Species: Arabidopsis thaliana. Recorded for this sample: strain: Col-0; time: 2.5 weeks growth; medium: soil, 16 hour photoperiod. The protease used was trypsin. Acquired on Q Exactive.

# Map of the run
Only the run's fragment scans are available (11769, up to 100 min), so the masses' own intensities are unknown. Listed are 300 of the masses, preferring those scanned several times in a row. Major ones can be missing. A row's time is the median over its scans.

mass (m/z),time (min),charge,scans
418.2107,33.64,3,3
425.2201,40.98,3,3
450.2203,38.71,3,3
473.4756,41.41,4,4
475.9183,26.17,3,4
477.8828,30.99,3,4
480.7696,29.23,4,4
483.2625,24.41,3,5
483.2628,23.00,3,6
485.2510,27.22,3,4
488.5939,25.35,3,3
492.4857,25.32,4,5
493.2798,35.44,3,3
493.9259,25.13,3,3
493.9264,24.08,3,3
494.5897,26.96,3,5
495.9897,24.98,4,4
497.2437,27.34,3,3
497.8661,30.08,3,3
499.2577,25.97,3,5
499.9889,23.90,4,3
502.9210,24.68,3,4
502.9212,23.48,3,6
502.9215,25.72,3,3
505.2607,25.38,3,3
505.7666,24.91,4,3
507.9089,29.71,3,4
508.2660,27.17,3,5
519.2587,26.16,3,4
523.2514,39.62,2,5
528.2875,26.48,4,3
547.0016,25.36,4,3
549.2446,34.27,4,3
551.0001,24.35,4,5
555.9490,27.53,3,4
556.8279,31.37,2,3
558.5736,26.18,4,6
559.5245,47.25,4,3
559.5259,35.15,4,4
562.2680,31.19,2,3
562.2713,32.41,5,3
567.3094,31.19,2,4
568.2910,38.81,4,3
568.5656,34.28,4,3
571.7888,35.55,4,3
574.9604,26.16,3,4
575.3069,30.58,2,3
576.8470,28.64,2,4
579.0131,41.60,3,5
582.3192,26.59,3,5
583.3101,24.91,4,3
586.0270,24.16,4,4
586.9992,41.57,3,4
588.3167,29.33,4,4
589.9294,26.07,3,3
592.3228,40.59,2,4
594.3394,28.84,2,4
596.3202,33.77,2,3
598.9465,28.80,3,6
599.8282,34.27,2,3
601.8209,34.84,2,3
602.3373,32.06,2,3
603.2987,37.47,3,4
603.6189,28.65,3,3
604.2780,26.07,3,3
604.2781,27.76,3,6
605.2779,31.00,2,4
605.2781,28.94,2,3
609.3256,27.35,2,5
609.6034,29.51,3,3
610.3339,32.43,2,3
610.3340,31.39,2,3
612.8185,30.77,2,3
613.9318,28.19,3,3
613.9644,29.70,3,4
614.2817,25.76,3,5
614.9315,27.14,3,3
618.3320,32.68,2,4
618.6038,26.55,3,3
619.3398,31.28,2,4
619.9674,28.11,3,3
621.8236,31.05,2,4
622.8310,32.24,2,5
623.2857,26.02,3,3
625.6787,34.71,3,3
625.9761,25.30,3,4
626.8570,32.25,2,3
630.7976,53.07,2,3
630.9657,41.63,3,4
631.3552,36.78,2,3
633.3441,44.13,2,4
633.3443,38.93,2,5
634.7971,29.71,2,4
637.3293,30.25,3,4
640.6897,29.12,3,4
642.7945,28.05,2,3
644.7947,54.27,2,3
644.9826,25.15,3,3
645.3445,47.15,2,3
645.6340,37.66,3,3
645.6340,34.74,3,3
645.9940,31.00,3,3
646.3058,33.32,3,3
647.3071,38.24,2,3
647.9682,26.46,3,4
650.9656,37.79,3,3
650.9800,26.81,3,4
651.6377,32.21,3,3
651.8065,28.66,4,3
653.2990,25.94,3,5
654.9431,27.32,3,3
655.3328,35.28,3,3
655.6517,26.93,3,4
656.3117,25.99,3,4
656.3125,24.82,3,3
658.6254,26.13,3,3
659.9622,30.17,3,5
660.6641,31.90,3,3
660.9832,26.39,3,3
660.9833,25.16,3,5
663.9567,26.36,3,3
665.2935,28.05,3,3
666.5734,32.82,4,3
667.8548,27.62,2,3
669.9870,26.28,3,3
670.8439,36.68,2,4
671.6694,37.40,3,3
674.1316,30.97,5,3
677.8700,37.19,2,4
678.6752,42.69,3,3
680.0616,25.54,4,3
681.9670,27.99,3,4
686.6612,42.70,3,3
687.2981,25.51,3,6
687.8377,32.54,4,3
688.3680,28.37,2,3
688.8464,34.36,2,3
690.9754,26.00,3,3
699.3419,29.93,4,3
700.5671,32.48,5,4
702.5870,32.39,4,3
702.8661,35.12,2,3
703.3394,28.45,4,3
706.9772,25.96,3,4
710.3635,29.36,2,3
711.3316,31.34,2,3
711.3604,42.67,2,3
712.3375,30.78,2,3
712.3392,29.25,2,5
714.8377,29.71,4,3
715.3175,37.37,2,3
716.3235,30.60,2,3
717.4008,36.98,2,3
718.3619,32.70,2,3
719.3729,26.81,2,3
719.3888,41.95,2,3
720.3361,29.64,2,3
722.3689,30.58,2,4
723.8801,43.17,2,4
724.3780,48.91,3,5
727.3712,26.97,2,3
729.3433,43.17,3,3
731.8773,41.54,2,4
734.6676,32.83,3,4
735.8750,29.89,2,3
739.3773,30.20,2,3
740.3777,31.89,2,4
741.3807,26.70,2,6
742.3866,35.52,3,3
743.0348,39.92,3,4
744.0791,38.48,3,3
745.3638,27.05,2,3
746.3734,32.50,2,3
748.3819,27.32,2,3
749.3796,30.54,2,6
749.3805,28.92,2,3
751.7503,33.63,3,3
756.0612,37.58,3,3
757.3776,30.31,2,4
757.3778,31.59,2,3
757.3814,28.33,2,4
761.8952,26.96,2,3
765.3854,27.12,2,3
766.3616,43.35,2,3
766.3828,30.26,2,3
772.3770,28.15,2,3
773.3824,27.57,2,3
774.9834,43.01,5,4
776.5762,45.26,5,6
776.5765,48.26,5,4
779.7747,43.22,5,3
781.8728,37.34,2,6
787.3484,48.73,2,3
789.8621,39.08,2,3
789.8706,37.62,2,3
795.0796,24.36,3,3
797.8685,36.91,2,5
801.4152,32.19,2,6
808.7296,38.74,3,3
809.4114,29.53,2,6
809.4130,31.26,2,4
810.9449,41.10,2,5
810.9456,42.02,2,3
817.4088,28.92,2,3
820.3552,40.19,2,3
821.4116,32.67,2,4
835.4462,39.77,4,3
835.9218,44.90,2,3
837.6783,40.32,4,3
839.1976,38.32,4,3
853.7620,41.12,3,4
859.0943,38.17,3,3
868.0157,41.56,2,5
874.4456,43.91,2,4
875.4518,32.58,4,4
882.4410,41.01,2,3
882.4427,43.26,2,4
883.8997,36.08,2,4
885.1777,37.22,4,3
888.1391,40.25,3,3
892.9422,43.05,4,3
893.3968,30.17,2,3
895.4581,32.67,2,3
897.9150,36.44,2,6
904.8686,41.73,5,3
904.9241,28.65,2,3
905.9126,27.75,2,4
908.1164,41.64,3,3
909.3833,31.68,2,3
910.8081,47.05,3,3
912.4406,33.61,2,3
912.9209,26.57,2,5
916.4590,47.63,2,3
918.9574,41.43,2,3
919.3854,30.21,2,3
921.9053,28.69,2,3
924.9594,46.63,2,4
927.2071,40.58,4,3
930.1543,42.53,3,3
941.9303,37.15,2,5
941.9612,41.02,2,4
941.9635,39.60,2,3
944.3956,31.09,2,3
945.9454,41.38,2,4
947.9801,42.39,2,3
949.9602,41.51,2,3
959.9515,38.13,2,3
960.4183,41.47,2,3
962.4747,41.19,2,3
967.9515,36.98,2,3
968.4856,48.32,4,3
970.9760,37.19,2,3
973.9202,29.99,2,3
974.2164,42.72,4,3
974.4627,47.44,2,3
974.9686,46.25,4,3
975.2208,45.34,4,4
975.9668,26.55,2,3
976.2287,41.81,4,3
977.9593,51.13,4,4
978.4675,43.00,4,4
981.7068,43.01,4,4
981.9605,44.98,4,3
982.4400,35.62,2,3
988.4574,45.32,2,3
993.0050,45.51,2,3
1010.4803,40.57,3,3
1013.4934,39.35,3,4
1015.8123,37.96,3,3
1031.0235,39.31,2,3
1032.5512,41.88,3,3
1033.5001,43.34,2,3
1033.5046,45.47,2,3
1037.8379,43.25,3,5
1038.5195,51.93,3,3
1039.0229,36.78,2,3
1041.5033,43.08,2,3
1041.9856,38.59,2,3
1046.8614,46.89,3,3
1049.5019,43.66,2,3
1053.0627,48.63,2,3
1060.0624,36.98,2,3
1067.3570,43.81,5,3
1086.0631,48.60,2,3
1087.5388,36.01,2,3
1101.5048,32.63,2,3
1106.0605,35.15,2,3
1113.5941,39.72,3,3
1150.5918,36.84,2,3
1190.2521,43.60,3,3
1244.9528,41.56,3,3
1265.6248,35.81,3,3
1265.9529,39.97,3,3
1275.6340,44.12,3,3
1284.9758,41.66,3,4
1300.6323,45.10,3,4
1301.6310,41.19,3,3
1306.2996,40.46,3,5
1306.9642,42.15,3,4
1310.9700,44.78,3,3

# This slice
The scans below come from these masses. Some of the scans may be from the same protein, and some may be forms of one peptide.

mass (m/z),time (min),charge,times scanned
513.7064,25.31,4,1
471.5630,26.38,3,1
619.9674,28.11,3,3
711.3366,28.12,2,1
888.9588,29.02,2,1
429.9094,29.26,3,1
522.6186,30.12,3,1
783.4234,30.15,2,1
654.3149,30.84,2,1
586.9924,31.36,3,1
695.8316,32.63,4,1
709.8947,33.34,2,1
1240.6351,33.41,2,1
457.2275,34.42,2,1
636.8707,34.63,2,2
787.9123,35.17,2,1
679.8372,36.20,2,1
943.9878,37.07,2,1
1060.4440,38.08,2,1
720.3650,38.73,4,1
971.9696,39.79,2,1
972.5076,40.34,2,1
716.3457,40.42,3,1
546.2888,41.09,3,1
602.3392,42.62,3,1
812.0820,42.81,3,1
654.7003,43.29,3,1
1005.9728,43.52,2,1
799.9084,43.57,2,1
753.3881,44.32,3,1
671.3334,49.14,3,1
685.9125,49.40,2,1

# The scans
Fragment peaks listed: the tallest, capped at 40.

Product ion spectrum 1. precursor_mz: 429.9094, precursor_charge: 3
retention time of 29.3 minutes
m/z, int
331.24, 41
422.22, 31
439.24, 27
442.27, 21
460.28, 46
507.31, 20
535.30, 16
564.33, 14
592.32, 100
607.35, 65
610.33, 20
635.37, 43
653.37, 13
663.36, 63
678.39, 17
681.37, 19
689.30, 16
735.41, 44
Top candidate: EGRPIGAFELAK
Assignment confidence: 90%
Lower-ranked matches: none found
Source protein: Imidazole glycerol phosphate synthase hisHF, chloroplastic (HISN4, Q9SZ30)
Identified fragments:
592.32,b_6-H2O
607.35,y_5
663.36,b_7-H2O
460.28,y_4
735.41,y_7
331.24,y_3
422.22,b_4-H2O
442.27,y_4-H2O
610.33,b_6
681.37,b_7
678.39,y_6
535.30,b_5-H2O
653.37,a_7

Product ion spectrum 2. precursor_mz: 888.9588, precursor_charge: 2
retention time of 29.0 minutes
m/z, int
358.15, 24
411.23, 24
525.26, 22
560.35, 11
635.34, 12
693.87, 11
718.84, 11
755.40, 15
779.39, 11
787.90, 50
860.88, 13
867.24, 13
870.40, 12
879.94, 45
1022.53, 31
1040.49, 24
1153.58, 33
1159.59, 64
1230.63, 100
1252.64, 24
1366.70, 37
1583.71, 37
Top candidate: FGSVGVAHNGNLVNYTK
Assignment confidence: 99%
Lower-ranked matches: none found
Source protein: Amidophosphoribosyltransferase 2, chloroplastic (ASE2, Q9STG9)
Identified fragments:
1230.63,y_11
1159.59,y_10
879.94,precursor-H2O²⁺
1366.70,b_14
1153.58,b_12
1022.53,y_9
1252.64,b_13
411.23,y_3
1040.49,b_11
525.26,y_4
755.40,b_8
693.87,y_13²⁺

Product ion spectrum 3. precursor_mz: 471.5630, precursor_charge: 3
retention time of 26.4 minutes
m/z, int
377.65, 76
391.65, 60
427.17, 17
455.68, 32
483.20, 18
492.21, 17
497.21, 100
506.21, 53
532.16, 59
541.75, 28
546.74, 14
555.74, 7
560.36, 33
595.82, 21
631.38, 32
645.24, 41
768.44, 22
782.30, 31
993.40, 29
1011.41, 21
Top candidate: GNTYWC(+57.02)AKERK
Assignment confidence: 90%
Lower-ranked matches: none found
Source protein: F-box protein At2g38590 (At2g38590, Q9ZVI1) (or a close relative)
Identified fragments:
560.36,y_4
631.38,y_5
782.30,b_6
546.74,b_9-H2O²⁺
555.74,b_9²⁺

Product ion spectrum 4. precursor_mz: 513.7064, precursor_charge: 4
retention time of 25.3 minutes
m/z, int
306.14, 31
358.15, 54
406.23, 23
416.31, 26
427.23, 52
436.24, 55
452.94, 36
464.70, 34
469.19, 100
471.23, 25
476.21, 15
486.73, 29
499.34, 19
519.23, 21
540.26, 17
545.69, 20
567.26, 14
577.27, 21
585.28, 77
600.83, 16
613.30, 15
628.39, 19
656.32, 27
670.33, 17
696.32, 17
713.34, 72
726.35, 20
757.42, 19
Top candidate: no peptide assigned

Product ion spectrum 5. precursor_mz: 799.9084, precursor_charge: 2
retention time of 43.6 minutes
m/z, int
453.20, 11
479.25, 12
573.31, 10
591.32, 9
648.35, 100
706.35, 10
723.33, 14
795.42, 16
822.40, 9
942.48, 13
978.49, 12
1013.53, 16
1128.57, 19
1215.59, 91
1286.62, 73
Top candidate: GAALASDAFFPFAWK
Assignment confidence: 99%
Lower-ranked matches: none found
Source protein: MGS-like domain-containing protein (At2g35040, A0A5S9X4B6)
Identified fragments:
648.35,y_5
1215.59,y_10
1286.62,y_11
1128.57,y_9
1013.53,y_8
795.42,y_6
942.48,y_7

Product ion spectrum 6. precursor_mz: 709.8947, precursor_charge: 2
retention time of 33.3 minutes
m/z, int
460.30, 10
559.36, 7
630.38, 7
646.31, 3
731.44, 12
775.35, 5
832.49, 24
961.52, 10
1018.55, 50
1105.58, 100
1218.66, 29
Top candidate: SLLSGETTAVEIAK
Assignment confidence: 99%
Lower-ranked matches: none found
Source protein: Glutamyl-tRNA(Gln) amidotransferase subunit A, chloroplastic/mitochondrial (GATA, Q9LI77)
Identified fragments:
1105.58,y_11
1018.55,y_10
1218.66,y_12
832.49,y_8
731.44,y_7
961.52,y_9
630.38,y_6

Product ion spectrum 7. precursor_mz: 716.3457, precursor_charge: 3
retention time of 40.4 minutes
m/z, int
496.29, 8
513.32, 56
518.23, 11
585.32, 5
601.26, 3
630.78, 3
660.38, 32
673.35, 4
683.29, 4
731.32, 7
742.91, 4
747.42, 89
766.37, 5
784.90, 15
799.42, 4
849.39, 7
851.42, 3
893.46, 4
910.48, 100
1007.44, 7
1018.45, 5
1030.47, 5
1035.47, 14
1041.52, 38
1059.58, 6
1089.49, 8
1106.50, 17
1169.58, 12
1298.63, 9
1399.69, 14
Top candidate: NVVC(+71.04)NFTEGAMYSFPQIR
Assignment confidence: 70%
Lower-ranked matches: another sequence or form (30%)
Source protein: Glutamate--glyoxylate aminotransferase 1 (GGAT1, Q9LR30), if the peptide is right
Identified fragments:
910.48,y_7
747.42,y_6
513.32,y_4
1041.52,y_8
660.38,y_5
1106.50,b_10
1399.69,y_12
1035.47,b_9
1169.58,y_10
1298.63,y_11
496.29,y_4-NH3
1089.49,b_10-NH3
849.39,b_7
731.32,b_6-NH3
1018.45,b_9-NH3
893.46,y_7-NH3

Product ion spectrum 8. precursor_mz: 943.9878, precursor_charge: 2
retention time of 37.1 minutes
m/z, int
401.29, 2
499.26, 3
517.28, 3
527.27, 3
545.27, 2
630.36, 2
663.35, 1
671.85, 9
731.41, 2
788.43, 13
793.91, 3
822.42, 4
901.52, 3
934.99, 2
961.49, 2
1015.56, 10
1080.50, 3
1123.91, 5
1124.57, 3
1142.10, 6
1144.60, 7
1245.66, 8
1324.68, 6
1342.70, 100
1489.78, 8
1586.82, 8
Top candidate: VGSGPFPTENLGTGGDLLR
Assignment confidence: 99%
Lower-ranked matches: none found
Source protein: Adenylosuccinate synthetase, chloroplastic (PURA, Q96529)
Identified fragments:
1342.70,y_13
788.43,y_8
1015.56,y_10
671.85,y_13²⁺
1489.78,y_14
1245.66,y_12
1586.82,y_15
1144.60,y_11
1324.68,y_13-H2O
822.42,y_16²⁺
527.27,b_6-H2O
901.52,y_9
793.91,y_15²⁺
517.28,a_6
630.36,y_6
934.99,precursor-H2O²⁺
545.27,b_6
401.29,y_3
731.41,y_7
663.35,y_13-NH3²⁺

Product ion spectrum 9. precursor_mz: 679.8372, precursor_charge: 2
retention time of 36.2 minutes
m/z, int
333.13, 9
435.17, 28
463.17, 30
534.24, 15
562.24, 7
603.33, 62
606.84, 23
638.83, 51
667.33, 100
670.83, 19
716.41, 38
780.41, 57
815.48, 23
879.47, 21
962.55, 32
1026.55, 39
Top candidate: QGM(+15.99)FVIPFM(+15.99)TR
Assignment confidence: 90%
Lower-ranked matches: none found
Source protein: Photosystem II CP47 reaction center protein (psbB, P56777)
Identified fragments:
667.33,y_5
603.33,y_5-CH4SO
780.41,y_6
1026.55,y_8
716.41,y_6-CH4SO
962.55,y_8-CH4SO
463.17,b_4-NH3
815.48,y_7-CH4SO
879.47,y_7
670.83,precursor-H2O²⁺
333.13,b_3
562.24,b_5-NH3

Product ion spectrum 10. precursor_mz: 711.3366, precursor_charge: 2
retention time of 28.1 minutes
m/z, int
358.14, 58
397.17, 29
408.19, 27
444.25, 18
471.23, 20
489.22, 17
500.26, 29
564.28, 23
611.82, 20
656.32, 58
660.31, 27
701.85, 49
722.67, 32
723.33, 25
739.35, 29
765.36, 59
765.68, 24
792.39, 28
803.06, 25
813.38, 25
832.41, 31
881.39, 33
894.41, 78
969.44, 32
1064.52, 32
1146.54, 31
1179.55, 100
Top candidate: EIDGLESNGVSC(+71.04)K
Assignment confidence: 70%
Lower-ranked matches: another sequence or form (30%)
Source protein: Adenylosuccinate synthetase, chloroplastic (PURA, Q96529), if the peptide is right
Identified fragments:
1179.55,y_11
894.41,y_8
765.36,y_7
1064.52,y_10
397.17,b_4-H2O
408.19,y_3
660.31,y_6-H2O
564.28,y_5

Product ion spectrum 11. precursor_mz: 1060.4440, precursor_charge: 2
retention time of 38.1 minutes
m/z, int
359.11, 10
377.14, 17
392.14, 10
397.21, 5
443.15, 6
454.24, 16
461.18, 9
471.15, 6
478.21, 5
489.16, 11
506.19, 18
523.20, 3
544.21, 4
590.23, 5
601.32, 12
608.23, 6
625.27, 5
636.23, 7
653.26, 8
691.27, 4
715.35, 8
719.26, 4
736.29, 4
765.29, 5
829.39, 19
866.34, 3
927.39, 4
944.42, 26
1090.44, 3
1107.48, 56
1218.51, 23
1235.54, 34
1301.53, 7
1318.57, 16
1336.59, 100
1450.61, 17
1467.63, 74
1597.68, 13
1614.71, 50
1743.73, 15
Top candidate: FNDEFMTQYDNNFGYSK
Assignment confidence: 99%
Lower-ranked matches: none found
Source protein: Glutamate--glyoxylate aminotransferase 1 (GGAT1, Q9LR30)
Identified fragments:
1336.59,y_11
1467.63,y_12
1107.48,y_9
1614.71,y_13
1235.54,y_10
944.42,y_8
1218.51,y_10-NH3
829.39,y_7
506.19,b_4
377.14,b_3
1450.61,y_12-NH3
1318.57,y_11-H2O
1743.73,y_14
1597.68,y_13-NH3
489.16,b_4-NH3
653.26,b_5
715.35,y_6
636.23,b_5-NH3
397.21,y_3
625.27,a_5
927.39,y_8-NH3
1090.44,y_9-NH3

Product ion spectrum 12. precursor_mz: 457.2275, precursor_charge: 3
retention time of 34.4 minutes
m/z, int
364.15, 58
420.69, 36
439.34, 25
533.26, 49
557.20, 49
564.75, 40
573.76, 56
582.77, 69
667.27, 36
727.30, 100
Top candidate: not identified

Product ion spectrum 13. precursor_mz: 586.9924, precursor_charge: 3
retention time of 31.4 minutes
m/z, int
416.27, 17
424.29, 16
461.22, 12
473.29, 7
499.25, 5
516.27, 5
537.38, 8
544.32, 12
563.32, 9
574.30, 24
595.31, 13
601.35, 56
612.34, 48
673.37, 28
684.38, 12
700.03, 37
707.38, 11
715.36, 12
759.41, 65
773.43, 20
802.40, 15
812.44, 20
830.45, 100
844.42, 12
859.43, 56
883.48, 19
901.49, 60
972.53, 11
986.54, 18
Top candidate: KDPGTIFVAGATGQAGIR
Assignment confidence: 99%
Lower-ranked matches: none found
Source protein: Protein PLASTID TRANSCRIPTIONALLY ACTIVE 16, chloroplastic (PTAC16, Q9STF2)
Identified fragments:
830.45,y_9
759.41,b_7
901.49,y_10
601.35,y_6
612.34,b_6
773.43,y_8
812.44,y_9-H2O
883.48,y_10-H2O
986.54,b_10
416.27,y_4
595.31,b_6-NH3
544.32,y_5
684.38,y_7-H2O
499.25,b_5

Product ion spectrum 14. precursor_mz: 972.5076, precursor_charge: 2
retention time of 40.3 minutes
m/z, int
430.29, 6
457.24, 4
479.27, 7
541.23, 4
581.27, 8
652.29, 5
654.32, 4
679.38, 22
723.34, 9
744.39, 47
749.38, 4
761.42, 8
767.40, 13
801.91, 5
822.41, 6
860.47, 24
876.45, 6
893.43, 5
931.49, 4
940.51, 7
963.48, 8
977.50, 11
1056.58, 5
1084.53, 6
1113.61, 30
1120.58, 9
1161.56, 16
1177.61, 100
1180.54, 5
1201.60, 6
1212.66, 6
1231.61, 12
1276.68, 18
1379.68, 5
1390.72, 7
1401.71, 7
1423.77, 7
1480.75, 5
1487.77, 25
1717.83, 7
Top candidate: LLDDPNVGM(+15.99)LFPADAIAR
Assignment confidence: 50%
Lower-ranked matches: LLDDPNVGM(+15.99)IFPADAIAR (50%)
The sequence fits with Ile and with Leu.
Source protein: Glutamate--glyoxylate aminotransferase 1 (GGAT1, Q9LR30) (or a close relative)
Identified fragments (best match):
1177.61,y_11
744.39,y_14²⁺
1113.61,y_11-CH4SO
1487.77,y_14
860.47,y_8
1276.68,y_12
767.40,b_7
1231.61,b_11
1120.58,y_10
963.48,precursor-H2O²⁺
1390.72,y_13
1717.83,y_16
1423.77,y_14-CH4SO
940.51,precursor-CH4SO²⁺
1084.53,b_10
801.91,y_15²⁺
749.38,b_7-H2O

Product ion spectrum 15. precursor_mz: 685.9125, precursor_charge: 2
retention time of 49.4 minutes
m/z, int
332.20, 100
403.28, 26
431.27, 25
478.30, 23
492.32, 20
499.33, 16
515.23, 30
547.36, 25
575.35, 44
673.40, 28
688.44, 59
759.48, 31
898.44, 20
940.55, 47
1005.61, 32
Top candidate: FALVPLGPPLLAY
Assignment confidence: 90%
Lower-ranked matches: none found
Source protein: COP9 signalosome complex subunit 3 (AT9943_LOCUS19111, A0A7G2FEI6)
Identified fragments:
332.20,b_3
940.55,y_9
1005.61,b_10
673.40,y_6
431.27,b_4

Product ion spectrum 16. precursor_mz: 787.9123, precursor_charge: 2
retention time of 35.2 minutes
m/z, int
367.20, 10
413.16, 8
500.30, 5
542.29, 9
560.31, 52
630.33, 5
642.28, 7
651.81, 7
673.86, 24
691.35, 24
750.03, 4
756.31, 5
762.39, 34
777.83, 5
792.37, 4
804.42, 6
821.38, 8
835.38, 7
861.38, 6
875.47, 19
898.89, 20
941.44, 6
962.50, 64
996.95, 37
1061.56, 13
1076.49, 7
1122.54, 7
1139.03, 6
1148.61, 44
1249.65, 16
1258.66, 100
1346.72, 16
Top candidate: DIPTSVSLAMPTSQK
Assignment confidence: 99%
Lower-ranked matches: none found
Source protein: Methylmalonate-semialdehyde dehydrogenase [acylating], mitochondrial (ALDH6B2, Q0WM29)
Identified fragments:
962.50,y_9
560.31,y_5
1148.61,y_11
762.39,y_7
673.86,y_13²⁺
691.35,y_6
875.47,y_8
1346.72,y_13
1249.65,y_12
1061.56,y_10
542.29,y_5-H2O

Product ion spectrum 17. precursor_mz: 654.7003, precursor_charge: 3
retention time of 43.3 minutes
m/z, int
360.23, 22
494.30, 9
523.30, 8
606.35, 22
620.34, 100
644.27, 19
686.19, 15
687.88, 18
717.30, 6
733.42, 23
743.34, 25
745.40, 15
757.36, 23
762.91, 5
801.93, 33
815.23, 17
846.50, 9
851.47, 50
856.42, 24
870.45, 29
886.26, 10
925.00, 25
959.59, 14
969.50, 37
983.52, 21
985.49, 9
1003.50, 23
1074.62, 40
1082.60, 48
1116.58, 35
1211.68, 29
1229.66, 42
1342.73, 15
Top candidate: LFVLDYHDLLLPYVNK
Assignment confidence: 99%
Lower-ranked matches: none found
Source protein: Lipoxygenase 2, chloroplastic (LOX2, P38418)
Identified fragments:
620.34,y_5
851.47,b_14²⁺
1229.66,b_10
1074.62,y_9
1116.58,b_9
801.93,b_13²⁺
870.45,b_7-H2O
1211.68,y_10
925.00,y_15²⁺
733.42,y_6
1003.50,b_8
360.23,b_3
606.35,y_10²⁺
687.88,y_11²⁺
745.40,y_12²⁺
1342.73,b_11
959.59,y_8
846.50,y_7
985.49,b_8-H2O
523.30,y_4

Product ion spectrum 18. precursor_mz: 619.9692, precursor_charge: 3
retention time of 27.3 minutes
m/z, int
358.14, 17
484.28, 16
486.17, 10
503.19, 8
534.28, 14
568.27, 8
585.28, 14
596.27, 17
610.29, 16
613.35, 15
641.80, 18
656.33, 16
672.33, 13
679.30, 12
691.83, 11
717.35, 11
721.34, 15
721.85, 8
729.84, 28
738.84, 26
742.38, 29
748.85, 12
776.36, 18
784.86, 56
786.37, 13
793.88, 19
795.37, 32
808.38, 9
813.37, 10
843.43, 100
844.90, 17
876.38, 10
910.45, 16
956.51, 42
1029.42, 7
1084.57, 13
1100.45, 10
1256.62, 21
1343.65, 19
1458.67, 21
Top candidate: ASLQDSGDQLTEEHVTK
Assignment confidence: 50%
Lower-ranked matches: ASIQDSGDQLTEEHVTK (50%)
The sequence fits with Ile and with Leu.
Source protein: Glucose-6-phosphate 1-dehydrogenase 1, chloroplastic (G6PD1, Q43727)
Identified fragments (best match):
843.43,y_7
784.86,y_14-H2O²⁺
956.51,y_8
742.38,y_6
729.84,y_13²⁺
1256.62,y_11
1458.67,y_13
793.88,y_14²⁺
1343.65,y_12
721.34,y_13-NH3²⁺
534.28,y_9-NH3²⁺
672.33,y_12²⁺
1084.57,y_9

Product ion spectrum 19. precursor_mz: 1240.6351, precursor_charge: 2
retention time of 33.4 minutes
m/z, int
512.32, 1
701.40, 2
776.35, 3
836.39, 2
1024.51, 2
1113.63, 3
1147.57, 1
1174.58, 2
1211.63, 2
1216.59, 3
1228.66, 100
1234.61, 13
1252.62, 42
Top candidate: SSLGLSPPGNNLDELLHGNFDRK
Assignment confidence: 60%
Lower-ranked matches: another sequence or form (40%)
Source protein: RAF-like serine/threonine-protein kinase 24 (RAF24, O64768), if the peptide is right
Identified fragments:
1228.66,y_10
1252.62,b_13
1234.61,b_13-H2O
1024.51,b_11
1211.63,y_10-NH3

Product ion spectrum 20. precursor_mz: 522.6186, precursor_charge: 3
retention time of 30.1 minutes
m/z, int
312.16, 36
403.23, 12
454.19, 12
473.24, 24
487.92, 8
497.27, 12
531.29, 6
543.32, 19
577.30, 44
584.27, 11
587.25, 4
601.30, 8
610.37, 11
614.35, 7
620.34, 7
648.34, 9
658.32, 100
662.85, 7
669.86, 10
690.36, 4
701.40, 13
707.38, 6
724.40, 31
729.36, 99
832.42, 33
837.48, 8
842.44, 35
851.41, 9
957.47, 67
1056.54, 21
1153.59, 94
Top candidate: NLGKPVDLAGQYYK
Assignment confidence: 99%
Lower-ranked matches: none found
Source protein: Imidazole glycerol phosphate synthase hisHF, chloroplastic (HISN4, Q9SZ30)
Identified fragments:
658.32,y_5
729.36,y_6
1153.59,y_10
957.47,y_8
577.30,y_10²⁺
312.16,int PVD
842.44,y_7
724.40,b_7
473.24,y_3
1056.54,y_9
584.27,y_4-NH3
669.86,y_12²⁺
601.30,y_4
837.48,b_8
707.38,b_7-NH3

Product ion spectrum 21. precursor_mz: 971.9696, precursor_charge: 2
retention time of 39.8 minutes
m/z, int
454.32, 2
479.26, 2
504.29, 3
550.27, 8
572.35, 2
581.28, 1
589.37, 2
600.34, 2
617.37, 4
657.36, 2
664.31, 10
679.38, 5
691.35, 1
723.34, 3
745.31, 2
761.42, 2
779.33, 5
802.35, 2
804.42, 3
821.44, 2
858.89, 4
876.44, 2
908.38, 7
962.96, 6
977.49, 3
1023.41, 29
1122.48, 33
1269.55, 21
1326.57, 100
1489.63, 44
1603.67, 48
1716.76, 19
Top candidate: LLLNYGFVDEDNPYDR
Assignment confidence: 99%
Lower-ranked matches: none found
Source protein: COP9 signalosome complex subunit 3 (AT9943_LOCUS19111, A0A7G2FEI6)
Identified fragments:
1326.57,y_11
1603.67,y_13
1489.63,y_12
1122.48,y_9
1023.41,y_8
1269.55,y_10
1716.76,y_14
664.31,y_5
550.27,y_4
908.38,y_7
962.96,precursor-H2O²⁺
779.33,y_6
858.89,y_14²⁺
617.37,b_5
504.29,int LLNY
657.36,b_6-NH3
802.35,y_13²⁺
745.31,y_12²⁺
589.37,a_5
600.34,b_5-NH3

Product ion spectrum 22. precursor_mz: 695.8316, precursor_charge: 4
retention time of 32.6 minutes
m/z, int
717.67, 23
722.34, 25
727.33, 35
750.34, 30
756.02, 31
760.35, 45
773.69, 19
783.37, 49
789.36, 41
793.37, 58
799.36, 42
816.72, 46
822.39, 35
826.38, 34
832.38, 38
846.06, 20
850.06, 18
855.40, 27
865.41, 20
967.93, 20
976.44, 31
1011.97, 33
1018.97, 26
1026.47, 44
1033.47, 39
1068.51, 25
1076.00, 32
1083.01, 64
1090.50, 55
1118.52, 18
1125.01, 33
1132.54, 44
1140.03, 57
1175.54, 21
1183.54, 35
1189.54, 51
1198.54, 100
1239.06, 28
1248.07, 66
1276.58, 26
Top candidate: unknown

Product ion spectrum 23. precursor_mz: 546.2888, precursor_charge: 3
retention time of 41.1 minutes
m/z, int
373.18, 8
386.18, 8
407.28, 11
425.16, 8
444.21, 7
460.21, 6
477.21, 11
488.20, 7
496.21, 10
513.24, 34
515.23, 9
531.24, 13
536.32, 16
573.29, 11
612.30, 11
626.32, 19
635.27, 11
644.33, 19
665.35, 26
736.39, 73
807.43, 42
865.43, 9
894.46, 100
Top candidate: ISIGSDAVSAAEEFIK
Assignment confidence: 90%
Lower-ranked matches: none found
Source protein: Imidazole glycerol phosphate synthase hisHF, chloroplastic (HISN4, Q9SZ30)
Identified fragments:
894.46,y_8
736.39,y_6
807.43,y_7
665.35,y_5
626.32,b_7-H2O
644.33,b_7
573.29,b_6

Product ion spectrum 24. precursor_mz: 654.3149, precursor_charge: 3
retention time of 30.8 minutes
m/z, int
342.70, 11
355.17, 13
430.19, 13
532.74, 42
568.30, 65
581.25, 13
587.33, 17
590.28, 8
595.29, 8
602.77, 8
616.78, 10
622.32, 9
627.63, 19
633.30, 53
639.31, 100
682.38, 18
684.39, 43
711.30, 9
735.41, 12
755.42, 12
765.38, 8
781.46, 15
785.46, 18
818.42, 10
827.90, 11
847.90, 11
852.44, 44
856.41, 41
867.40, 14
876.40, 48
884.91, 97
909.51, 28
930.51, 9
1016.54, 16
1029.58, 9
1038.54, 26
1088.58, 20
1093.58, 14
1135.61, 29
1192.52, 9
Top candidate: no confident match

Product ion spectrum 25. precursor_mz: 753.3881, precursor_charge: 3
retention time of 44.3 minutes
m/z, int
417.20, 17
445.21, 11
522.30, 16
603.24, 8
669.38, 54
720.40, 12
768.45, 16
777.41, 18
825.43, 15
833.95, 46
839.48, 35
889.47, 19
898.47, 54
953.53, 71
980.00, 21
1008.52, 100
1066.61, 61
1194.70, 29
Top candidate: ELGYELDDEKLNAVFSLFR
Assignment confidence: 99%
Lower-ranked matches: none found
Source protein: Methylthioalkylmalate synthase 1, chloroplastic (MAM1, Q9FG67) (or a close relative)
Identified fragments:
1008.52,y_17²⁺
953.53,y_8
1066.61,y_9
898.47,y_15²⁺
669.38,y_5
833.95,y_14²⁺
839.48,y_7
1194.70,y_10
980.00,y_16²⁺
889.47,y_15-H2O²⁺
777.41,y_13²⁺
768.45,y_6
522.30,y_4
825.43,y_14-NH3²⁺
445.21,b_4-H2O

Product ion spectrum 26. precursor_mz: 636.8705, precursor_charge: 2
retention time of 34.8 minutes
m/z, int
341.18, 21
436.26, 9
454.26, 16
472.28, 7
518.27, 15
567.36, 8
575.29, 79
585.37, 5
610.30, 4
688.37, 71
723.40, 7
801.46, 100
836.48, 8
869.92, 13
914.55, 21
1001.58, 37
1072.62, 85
Top candidate: TRTILDTLSPR
Assignment confidence: 90%
Lower-ranked matches: none found
Source protein: Multiple C2 domain and transmembrane region protein 2 (MCTP2, Q9FI32)
Identified fragments:
801.46,b_7
688.37,y_6
1001.58,b_9
914.55,b_8
567.36,b_5-H2O
585.37,b_5

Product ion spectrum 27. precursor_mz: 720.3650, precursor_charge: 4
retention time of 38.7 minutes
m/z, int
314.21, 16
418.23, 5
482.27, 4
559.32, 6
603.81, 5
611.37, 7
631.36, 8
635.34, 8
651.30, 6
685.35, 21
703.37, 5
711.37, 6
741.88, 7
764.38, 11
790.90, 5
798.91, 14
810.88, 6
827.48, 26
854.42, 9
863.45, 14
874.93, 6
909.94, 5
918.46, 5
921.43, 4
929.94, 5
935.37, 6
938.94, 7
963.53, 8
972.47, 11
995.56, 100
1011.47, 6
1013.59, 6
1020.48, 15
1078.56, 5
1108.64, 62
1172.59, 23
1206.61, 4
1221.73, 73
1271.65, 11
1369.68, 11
Top candidate: LVLLGDEVYQQNIYQDERPFISSK with an aluminium ion in place of three protons (+23.958 Da); the site is not settled
Assignment confidence: 40%
Lower-ranked matches: another sequence or form (60%)
Source protein: Glutamate--glyoxylate aminotransferase 1 (GGAT1, Q9LR30) (or a close relative), if the peptide is right
Identified fragments:
685.35,y_11²⁺
798.91,y_13²⁺
863.45,b_8
1369.68,y_11
764.38,b_7
854.42,y_14-NH3²⁺
963.53,y_8
635.34,b_6
741.88,y_12²⁺
1078.56,y_9
918.46,y_15-NH3²⁺
603.81,y_10²⁺
1206.61,y_10
482.27,y_8²⁺

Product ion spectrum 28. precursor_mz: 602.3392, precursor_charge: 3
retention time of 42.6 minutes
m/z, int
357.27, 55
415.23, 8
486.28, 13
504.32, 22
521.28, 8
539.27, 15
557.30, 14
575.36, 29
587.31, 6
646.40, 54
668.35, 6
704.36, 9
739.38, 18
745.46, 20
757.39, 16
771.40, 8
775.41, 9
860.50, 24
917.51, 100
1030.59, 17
Top candidate: TSTPGIFAIGDVAAFPLK
Assignment confidence: 99%
Lower-ranked matches: none found
Source protein: Monodehydroascorbate reductase, chloroplastic/mitochondrial (MDAR5, P92947)
Identified fragments:
917.51,y_9
646.40,y_6
575.36,y_5
860.50,y_8
504.32,y_4
745.46,y_7
1030.59,y_10
757.39,b_8-H2O
557.30,b_6
704.36,b_7
775.41,b_8
415.23,int PGIF

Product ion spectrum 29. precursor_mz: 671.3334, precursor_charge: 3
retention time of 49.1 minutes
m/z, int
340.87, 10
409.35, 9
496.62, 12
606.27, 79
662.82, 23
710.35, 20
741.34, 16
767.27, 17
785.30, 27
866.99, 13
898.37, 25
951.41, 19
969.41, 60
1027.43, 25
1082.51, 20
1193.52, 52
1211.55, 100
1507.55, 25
Top candidate: LASASSVEEALEIAQAALQS with an aluminium ion in place of three protons (+23.958 Da); the site is not settled
Assignment confidence: 40%
Lower-ranked matches: another sequence or form (60%)
Source protein: Monodehydroascorbate reductase, chloroplastic/mitochondrial (MDAR5, P92947), if the peptide is right
Identified fragments:
1211.55,b_12
969.41,b_10
1193.52,b_12-H2O
898.37,b_9
1082.51,b_11
951.41,b_10-H2O

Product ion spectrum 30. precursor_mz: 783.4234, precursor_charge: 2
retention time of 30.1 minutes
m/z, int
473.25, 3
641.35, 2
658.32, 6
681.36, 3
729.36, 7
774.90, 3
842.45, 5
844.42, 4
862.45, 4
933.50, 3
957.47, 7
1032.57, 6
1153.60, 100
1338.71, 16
Same neutral mass as scan 20, in a different charge state and at about the same time. Recurring here: that scan's y_5, y_6, y_7, y_8 and y_10.
Top candidate: NLGKPVDLAGQYYK
Assignment confidence: 99%
Lower-ranked matches: none found
Source protein: Imidazole glycerol phosphate synthase hisHF, chloroplastic (HISN4, Q9SZ30)
Identified fragments:
1153.60,y_10
1338.71,y_12
957.47,y_8
729.36,y_6
658.32,y_5
842.45,y_7
641.35,y_11²⁺

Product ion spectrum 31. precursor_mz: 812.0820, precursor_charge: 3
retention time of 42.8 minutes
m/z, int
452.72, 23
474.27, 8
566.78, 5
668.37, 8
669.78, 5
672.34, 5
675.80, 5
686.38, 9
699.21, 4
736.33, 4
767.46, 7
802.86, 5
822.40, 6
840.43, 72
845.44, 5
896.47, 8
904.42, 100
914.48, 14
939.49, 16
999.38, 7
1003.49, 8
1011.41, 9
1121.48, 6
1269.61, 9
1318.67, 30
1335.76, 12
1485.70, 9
Top candidate: LGSEVTVVEFAADIVPAM(+15.99)DGEIR
Assignment confidence: 90%
Lower-ranked matches: none found
Source protein: Dihydrolipoyl dehydrogenase 2, mitochondrial (LPD2, Q9M5K2)
Identified fragments:
904.42,y_8
840.43,y_8-CH4SO
1318.67,b_13
452.72,y_8²⁺
914.48,b_9
686.38,b_7
1003.49,y_9
668.37,b_7-H2O
896.47,b_9-H2O
474.27,y_4
736.33,y_6

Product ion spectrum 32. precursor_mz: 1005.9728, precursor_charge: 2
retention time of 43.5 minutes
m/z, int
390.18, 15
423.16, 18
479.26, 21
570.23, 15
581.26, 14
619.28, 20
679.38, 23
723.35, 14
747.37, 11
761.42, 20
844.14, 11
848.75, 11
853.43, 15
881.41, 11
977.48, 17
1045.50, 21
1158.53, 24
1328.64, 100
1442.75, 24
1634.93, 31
Top candidate: GSYDFLGLNYYVTQYAH
Assignment confidence: 90%
Lower-ranked matches: none found
Source protein: Myrosinase 2 (TGG2, Q9C5C2)
Identified fragments:
1328.64,y_11
1158.53,y_9
619.28,y_5
423.16,b_4
977.48,y_16²⁺
570.23,b_5
390.18,y_3
853.43,b_8
881.41,y_7

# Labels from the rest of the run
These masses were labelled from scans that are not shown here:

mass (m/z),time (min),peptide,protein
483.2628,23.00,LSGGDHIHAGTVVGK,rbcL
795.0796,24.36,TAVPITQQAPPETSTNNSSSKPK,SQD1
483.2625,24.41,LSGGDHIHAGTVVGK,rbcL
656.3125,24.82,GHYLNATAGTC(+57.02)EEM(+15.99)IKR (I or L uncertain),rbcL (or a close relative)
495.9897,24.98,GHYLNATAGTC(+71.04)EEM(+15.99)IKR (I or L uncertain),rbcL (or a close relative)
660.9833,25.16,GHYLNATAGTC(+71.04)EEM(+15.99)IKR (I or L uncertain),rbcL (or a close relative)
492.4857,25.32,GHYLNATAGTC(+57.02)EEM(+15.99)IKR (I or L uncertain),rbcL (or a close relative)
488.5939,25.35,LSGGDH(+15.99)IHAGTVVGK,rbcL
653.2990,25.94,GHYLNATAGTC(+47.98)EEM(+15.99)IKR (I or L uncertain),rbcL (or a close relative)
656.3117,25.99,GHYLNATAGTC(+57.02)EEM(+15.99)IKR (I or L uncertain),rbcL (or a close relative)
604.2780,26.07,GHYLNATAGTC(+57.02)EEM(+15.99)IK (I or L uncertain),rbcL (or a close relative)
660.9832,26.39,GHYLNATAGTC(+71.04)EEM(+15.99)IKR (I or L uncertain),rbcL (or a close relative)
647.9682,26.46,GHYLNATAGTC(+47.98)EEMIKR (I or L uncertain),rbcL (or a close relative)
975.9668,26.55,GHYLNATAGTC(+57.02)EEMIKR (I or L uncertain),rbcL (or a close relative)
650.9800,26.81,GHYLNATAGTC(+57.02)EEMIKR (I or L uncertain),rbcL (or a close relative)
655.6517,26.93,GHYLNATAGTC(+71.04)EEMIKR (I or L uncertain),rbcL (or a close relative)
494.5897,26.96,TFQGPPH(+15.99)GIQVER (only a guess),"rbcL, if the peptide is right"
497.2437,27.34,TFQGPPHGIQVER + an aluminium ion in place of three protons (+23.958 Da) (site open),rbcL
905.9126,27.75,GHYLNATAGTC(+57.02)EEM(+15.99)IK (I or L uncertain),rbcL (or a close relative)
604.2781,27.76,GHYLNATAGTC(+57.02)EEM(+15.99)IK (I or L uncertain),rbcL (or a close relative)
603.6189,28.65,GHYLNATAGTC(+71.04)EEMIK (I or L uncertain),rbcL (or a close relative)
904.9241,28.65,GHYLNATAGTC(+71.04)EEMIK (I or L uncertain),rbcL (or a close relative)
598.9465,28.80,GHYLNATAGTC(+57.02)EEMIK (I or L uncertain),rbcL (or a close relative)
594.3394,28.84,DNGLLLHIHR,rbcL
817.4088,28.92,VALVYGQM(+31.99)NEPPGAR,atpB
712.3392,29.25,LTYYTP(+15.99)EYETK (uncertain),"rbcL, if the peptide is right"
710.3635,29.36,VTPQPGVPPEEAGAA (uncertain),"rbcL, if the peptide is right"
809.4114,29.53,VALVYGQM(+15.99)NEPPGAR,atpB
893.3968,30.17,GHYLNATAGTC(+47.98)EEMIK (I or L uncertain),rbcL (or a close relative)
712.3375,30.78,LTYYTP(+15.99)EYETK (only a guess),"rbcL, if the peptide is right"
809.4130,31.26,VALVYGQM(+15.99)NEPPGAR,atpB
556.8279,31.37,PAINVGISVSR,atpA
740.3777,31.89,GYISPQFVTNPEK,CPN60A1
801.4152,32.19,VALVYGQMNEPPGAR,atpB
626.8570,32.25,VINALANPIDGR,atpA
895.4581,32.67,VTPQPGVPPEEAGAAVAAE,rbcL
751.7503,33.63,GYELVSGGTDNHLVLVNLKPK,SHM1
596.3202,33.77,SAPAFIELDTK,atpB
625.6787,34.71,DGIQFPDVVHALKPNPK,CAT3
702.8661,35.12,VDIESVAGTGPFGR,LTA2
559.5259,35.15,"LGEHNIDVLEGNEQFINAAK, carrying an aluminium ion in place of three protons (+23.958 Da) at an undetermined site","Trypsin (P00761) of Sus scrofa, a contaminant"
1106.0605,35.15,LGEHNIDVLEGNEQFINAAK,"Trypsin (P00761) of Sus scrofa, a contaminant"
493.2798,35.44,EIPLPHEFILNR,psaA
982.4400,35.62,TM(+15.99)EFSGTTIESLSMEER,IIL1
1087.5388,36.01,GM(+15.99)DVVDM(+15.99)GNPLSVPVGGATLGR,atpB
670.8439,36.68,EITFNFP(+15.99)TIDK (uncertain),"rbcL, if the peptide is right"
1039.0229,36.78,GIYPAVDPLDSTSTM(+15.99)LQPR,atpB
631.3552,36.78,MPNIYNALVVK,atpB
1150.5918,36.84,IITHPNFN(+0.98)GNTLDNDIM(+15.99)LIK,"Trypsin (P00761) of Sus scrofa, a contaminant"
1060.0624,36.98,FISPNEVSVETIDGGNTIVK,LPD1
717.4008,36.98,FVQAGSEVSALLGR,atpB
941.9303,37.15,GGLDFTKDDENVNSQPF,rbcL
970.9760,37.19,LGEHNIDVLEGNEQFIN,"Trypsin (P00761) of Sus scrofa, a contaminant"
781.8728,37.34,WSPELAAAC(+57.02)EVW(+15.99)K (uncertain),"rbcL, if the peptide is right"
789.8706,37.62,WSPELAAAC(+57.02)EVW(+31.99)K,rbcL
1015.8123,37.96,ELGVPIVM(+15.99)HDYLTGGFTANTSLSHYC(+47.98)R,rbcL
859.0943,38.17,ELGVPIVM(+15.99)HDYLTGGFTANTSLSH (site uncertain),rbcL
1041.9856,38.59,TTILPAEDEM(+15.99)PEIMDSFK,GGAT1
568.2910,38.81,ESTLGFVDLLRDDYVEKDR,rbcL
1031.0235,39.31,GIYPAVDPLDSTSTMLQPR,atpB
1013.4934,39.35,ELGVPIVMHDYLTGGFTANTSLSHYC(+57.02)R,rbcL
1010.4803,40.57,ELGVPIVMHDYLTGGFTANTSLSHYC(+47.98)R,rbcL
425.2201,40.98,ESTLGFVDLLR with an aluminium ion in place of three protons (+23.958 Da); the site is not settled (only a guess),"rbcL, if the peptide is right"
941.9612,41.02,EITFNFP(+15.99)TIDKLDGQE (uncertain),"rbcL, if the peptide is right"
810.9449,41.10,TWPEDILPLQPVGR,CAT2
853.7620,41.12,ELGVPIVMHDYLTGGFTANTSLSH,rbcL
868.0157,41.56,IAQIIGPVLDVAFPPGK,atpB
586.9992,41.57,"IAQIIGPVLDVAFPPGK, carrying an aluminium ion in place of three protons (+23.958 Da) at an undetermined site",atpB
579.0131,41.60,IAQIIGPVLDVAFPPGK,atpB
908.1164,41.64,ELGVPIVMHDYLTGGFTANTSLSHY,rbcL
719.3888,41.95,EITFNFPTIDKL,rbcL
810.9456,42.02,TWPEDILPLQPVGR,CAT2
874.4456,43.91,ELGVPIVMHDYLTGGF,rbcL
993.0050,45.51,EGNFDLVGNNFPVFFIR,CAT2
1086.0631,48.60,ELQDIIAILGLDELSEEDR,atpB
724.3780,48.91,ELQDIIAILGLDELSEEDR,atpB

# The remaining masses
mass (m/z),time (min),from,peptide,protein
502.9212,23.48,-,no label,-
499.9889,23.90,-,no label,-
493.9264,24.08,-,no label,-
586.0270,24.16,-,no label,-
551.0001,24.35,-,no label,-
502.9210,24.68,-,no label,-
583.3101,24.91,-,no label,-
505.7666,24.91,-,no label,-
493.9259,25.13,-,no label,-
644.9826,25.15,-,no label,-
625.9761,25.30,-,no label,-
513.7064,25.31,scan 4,no label,-
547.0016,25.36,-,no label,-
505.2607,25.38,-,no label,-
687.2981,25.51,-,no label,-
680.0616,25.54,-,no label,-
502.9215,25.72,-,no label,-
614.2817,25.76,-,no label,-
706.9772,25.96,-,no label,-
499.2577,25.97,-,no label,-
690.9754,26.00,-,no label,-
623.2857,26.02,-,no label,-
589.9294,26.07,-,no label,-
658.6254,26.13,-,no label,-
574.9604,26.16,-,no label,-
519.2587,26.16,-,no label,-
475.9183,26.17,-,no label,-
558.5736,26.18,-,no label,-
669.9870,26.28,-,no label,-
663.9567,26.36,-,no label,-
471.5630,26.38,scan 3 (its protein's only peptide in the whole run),GNTYWC(+57.02)AKERK,At2g38590 (or a close relative) (rests on one peptide)
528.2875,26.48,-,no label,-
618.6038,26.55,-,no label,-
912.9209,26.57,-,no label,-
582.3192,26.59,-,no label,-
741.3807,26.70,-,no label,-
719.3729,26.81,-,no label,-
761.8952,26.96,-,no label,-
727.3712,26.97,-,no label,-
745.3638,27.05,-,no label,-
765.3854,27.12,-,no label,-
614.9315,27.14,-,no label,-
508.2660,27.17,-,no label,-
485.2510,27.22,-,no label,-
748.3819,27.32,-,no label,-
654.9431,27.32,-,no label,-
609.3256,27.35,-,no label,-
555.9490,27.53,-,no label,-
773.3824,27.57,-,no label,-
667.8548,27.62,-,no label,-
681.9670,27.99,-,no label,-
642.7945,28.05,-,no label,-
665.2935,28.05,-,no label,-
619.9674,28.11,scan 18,ASLQDSGDQLTEEHVTK (I or L uncertain),G6PD1
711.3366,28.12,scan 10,EIDGLESNGVSC(+71.04)K (uncertain),"PURA, if the peptide is right"
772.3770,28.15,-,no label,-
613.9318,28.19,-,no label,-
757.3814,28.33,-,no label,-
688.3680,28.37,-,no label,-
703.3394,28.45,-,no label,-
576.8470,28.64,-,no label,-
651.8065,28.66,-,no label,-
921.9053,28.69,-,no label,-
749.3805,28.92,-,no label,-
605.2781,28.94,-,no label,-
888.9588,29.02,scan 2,FGSVGVAHNGNLVNYTK,ASE2
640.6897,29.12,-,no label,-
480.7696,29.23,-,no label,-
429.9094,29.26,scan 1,EGRPIGAFELAK,HISN4
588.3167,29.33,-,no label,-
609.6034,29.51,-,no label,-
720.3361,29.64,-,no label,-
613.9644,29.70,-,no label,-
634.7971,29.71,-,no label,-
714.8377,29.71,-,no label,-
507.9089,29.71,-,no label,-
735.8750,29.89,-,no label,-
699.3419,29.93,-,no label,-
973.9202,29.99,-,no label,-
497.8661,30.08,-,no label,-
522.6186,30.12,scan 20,NLGKPVDLAGQYYK,HISN4
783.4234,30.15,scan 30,NLGKPVDLAGQYYK,HISN4
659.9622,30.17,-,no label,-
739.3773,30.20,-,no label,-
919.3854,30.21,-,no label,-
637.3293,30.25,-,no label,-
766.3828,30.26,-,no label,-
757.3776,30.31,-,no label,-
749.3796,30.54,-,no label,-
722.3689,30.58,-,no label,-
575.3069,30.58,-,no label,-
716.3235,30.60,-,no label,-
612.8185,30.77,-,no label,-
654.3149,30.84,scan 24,no label,-
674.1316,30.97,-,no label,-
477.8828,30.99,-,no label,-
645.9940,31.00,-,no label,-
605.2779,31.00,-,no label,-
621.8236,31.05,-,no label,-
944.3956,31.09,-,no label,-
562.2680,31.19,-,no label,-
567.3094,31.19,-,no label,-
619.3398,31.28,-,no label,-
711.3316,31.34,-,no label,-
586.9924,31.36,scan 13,KDPGTIFVAGATGQAGIR,PTAC16
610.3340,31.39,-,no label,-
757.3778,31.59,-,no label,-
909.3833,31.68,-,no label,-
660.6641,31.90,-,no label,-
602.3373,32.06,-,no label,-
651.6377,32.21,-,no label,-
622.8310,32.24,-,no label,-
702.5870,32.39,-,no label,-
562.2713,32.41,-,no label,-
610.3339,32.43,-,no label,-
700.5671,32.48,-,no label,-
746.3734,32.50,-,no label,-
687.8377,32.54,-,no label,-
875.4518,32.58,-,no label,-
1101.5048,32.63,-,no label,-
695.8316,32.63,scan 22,no label,-
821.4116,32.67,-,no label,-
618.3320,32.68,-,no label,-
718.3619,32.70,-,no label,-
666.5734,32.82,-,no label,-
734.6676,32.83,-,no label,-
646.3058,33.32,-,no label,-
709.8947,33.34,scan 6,SLLSGETTAVEIAK,GATA
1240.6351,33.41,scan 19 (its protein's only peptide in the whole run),SSLGLSPPGNNLDELLHGNFDRK (uncertain),"RAF24, if the peptide is right (rests on one peptide)"
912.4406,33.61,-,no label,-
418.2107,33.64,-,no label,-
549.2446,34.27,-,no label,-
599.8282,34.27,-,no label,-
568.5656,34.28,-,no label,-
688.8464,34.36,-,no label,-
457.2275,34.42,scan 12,no label,-
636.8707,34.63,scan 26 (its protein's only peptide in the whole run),TRTILDTLSPR,MCTP2 (rests on one peptide)
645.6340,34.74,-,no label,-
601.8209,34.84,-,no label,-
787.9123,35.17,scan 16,DIPTSVSLAMPTSQK,ALDH6B2
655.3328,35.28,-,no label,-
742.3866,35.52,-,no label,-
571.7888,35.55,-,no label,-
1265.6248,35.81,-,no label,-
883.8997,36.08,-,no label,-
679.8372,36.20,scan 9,QGM(+15.99)FVIPFM(+15.99)TR,psbB
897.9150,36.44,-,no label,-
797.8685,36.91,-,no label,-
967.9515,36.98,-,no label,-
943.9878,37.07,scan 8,VGSGPFPTENLGTGGDLLR,PURA
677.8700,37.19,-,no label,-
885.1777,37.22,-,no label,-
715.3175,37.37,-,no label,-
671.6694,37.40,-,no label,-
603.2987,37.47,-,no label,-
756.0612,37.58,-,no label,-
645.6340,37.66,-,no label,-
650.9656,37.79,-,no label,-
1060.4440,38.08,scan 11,FNDEFMTQYDNNFGYSK,GGAT1
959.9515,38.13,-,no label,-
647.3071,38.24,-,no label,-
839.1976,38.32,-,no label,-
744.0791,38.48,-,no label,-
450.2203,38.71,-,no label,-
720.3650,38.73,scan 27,"LVLLGDEVYQQNIYQDERPFISSK, carrying an aluminium ion in place of three protons (+23.958 Da) at an undetermined site (only a guess)","GGAT1 (or a close relative), if the peptide is right"
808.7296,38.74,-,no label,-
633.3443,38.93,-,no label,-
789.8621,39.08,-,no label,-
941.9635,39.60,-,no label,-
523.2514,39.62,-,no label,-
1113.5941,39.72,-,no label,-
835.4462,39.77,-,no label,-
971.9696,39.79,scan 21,LLLNYGFVDEDNPYDR,COP9 signalosome complex subunit 3 (A0A7G2FEI6)
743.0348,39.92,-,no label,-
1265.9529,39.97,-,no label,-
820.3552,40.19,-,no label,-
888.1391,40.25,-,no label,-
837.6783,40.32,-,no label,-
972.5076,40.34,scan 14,LLDDPNVGM(+15.99)LFPADAIAR (I or L uncertain),GGAT1 (or a close relative)
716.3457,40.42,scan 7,NVVC(+71.04)NFTEGAMYSFPQIR (uncertain),"GGAT1, if the peptide is right"
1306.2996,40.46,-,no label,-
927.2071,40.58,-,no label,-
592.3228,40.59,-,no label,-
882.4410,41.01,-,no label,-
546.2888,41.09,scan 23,ISIGSDAVSAAEEFIK,HISN4
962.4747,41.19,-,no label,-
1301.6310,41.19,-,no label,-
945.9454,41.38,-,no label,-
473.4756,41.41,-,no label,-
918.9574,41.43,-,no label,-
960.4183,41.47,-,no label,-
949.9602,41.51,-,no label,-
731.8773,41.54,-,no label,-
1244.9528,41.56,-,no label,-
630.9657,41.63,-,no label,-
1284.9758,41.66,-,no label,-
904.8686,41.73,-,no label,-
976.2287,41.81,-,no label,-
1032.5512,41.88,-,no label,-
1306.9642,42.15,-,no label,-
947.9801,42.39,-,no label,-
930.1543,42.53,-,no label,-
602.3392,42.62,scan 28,TSTPGIFAIGDVAAFPLK,MDAR5
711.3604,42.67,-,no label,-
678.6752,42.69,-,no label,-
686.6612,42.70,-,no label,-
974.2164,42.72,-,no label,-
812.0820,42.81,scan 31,LGSEVTVVEFAADIVPAM(+15.99)DGEIR,LPD2
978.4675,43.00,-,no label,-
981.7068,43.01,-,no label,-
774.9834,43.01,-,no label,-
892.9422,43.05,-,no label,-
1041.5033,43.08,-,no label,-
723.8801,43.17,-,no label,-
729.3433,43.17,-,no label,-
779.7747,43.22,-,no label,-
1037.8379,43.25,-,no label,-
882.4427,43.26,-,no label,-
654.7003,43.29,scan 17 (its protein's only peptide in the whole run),LFVLDYHDLLLPYVNK,LOX2 (rests on one peptide)
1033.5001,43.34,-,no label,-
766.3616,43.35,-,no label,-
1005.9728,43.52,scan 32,GSYDFLGLNYYVTQYAH,TGG2
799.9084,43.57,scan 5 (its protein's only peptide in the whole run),GAALASDAFFPFAWK,MGS-like domain-containing protein (A0A5S9X4B6) (rests on one peptide)
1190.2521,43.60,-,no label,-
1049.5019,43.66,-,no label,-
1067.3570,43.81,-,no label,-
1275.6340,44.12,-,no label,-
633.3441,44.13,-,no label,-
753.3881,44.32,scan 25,ELGYELDDEKLNAVFSLFR,MAM1 (or a close relative)
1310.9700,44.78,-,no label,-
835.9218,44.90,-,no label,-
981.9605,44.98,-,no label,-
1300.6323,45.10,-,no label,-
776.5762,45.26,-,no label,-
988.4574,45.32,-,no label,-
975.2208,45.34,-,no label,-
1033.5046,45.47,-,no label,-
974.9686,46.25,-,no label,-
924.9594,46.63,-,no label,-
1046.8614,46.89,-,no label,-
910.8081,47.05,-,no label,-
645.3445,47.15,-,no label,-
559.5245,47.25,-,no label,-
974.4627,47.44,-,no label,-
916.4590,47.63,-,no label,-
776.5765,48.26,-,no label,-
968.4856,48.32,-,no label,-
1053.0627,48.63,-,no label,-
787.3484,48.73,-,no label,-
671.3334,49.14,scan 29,"LASASSVEEALEIAQAALQS plus an aluminium ion in place of three protons (+23.958 Da), site not determined (only a guess)","MDAR5, if the peptide is right"
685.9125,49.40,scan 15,FALVPLGPPLLAY,COP9 signalosome complex subunit 3 (A0A7G2FEI6)
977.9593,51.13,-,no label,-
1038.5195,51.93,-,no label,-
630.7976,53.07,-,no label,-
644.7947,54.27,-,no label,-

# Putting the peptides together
- Scans 1, 20, 23 and 30: 3 peptides of Imidazole glycerol phosphate synthase hisHF, chloroplastic (HISN4, Q9SZ30). These scans cover residues 319-332, 405-420 and 488-499 of its 592 residues.
- Scans 11 and 14: 2 peptides of Glutamate--glyoxylate aminotransferase 1 (GGAT1, Q9LR30). These scans cover residues 71-88 and 464-480 of its 481 residues. 1 of the peptides could also come from a close relative. Scans 7 and 27 may belong here too.
- Scans 15 and 21: 2 peptides of COP9 signalosome complex subunit 3 (AT9943_LOCUS19111, A0A7G2FEI6). These scans cover residues 691-703 and 744-759 of its 921 residues.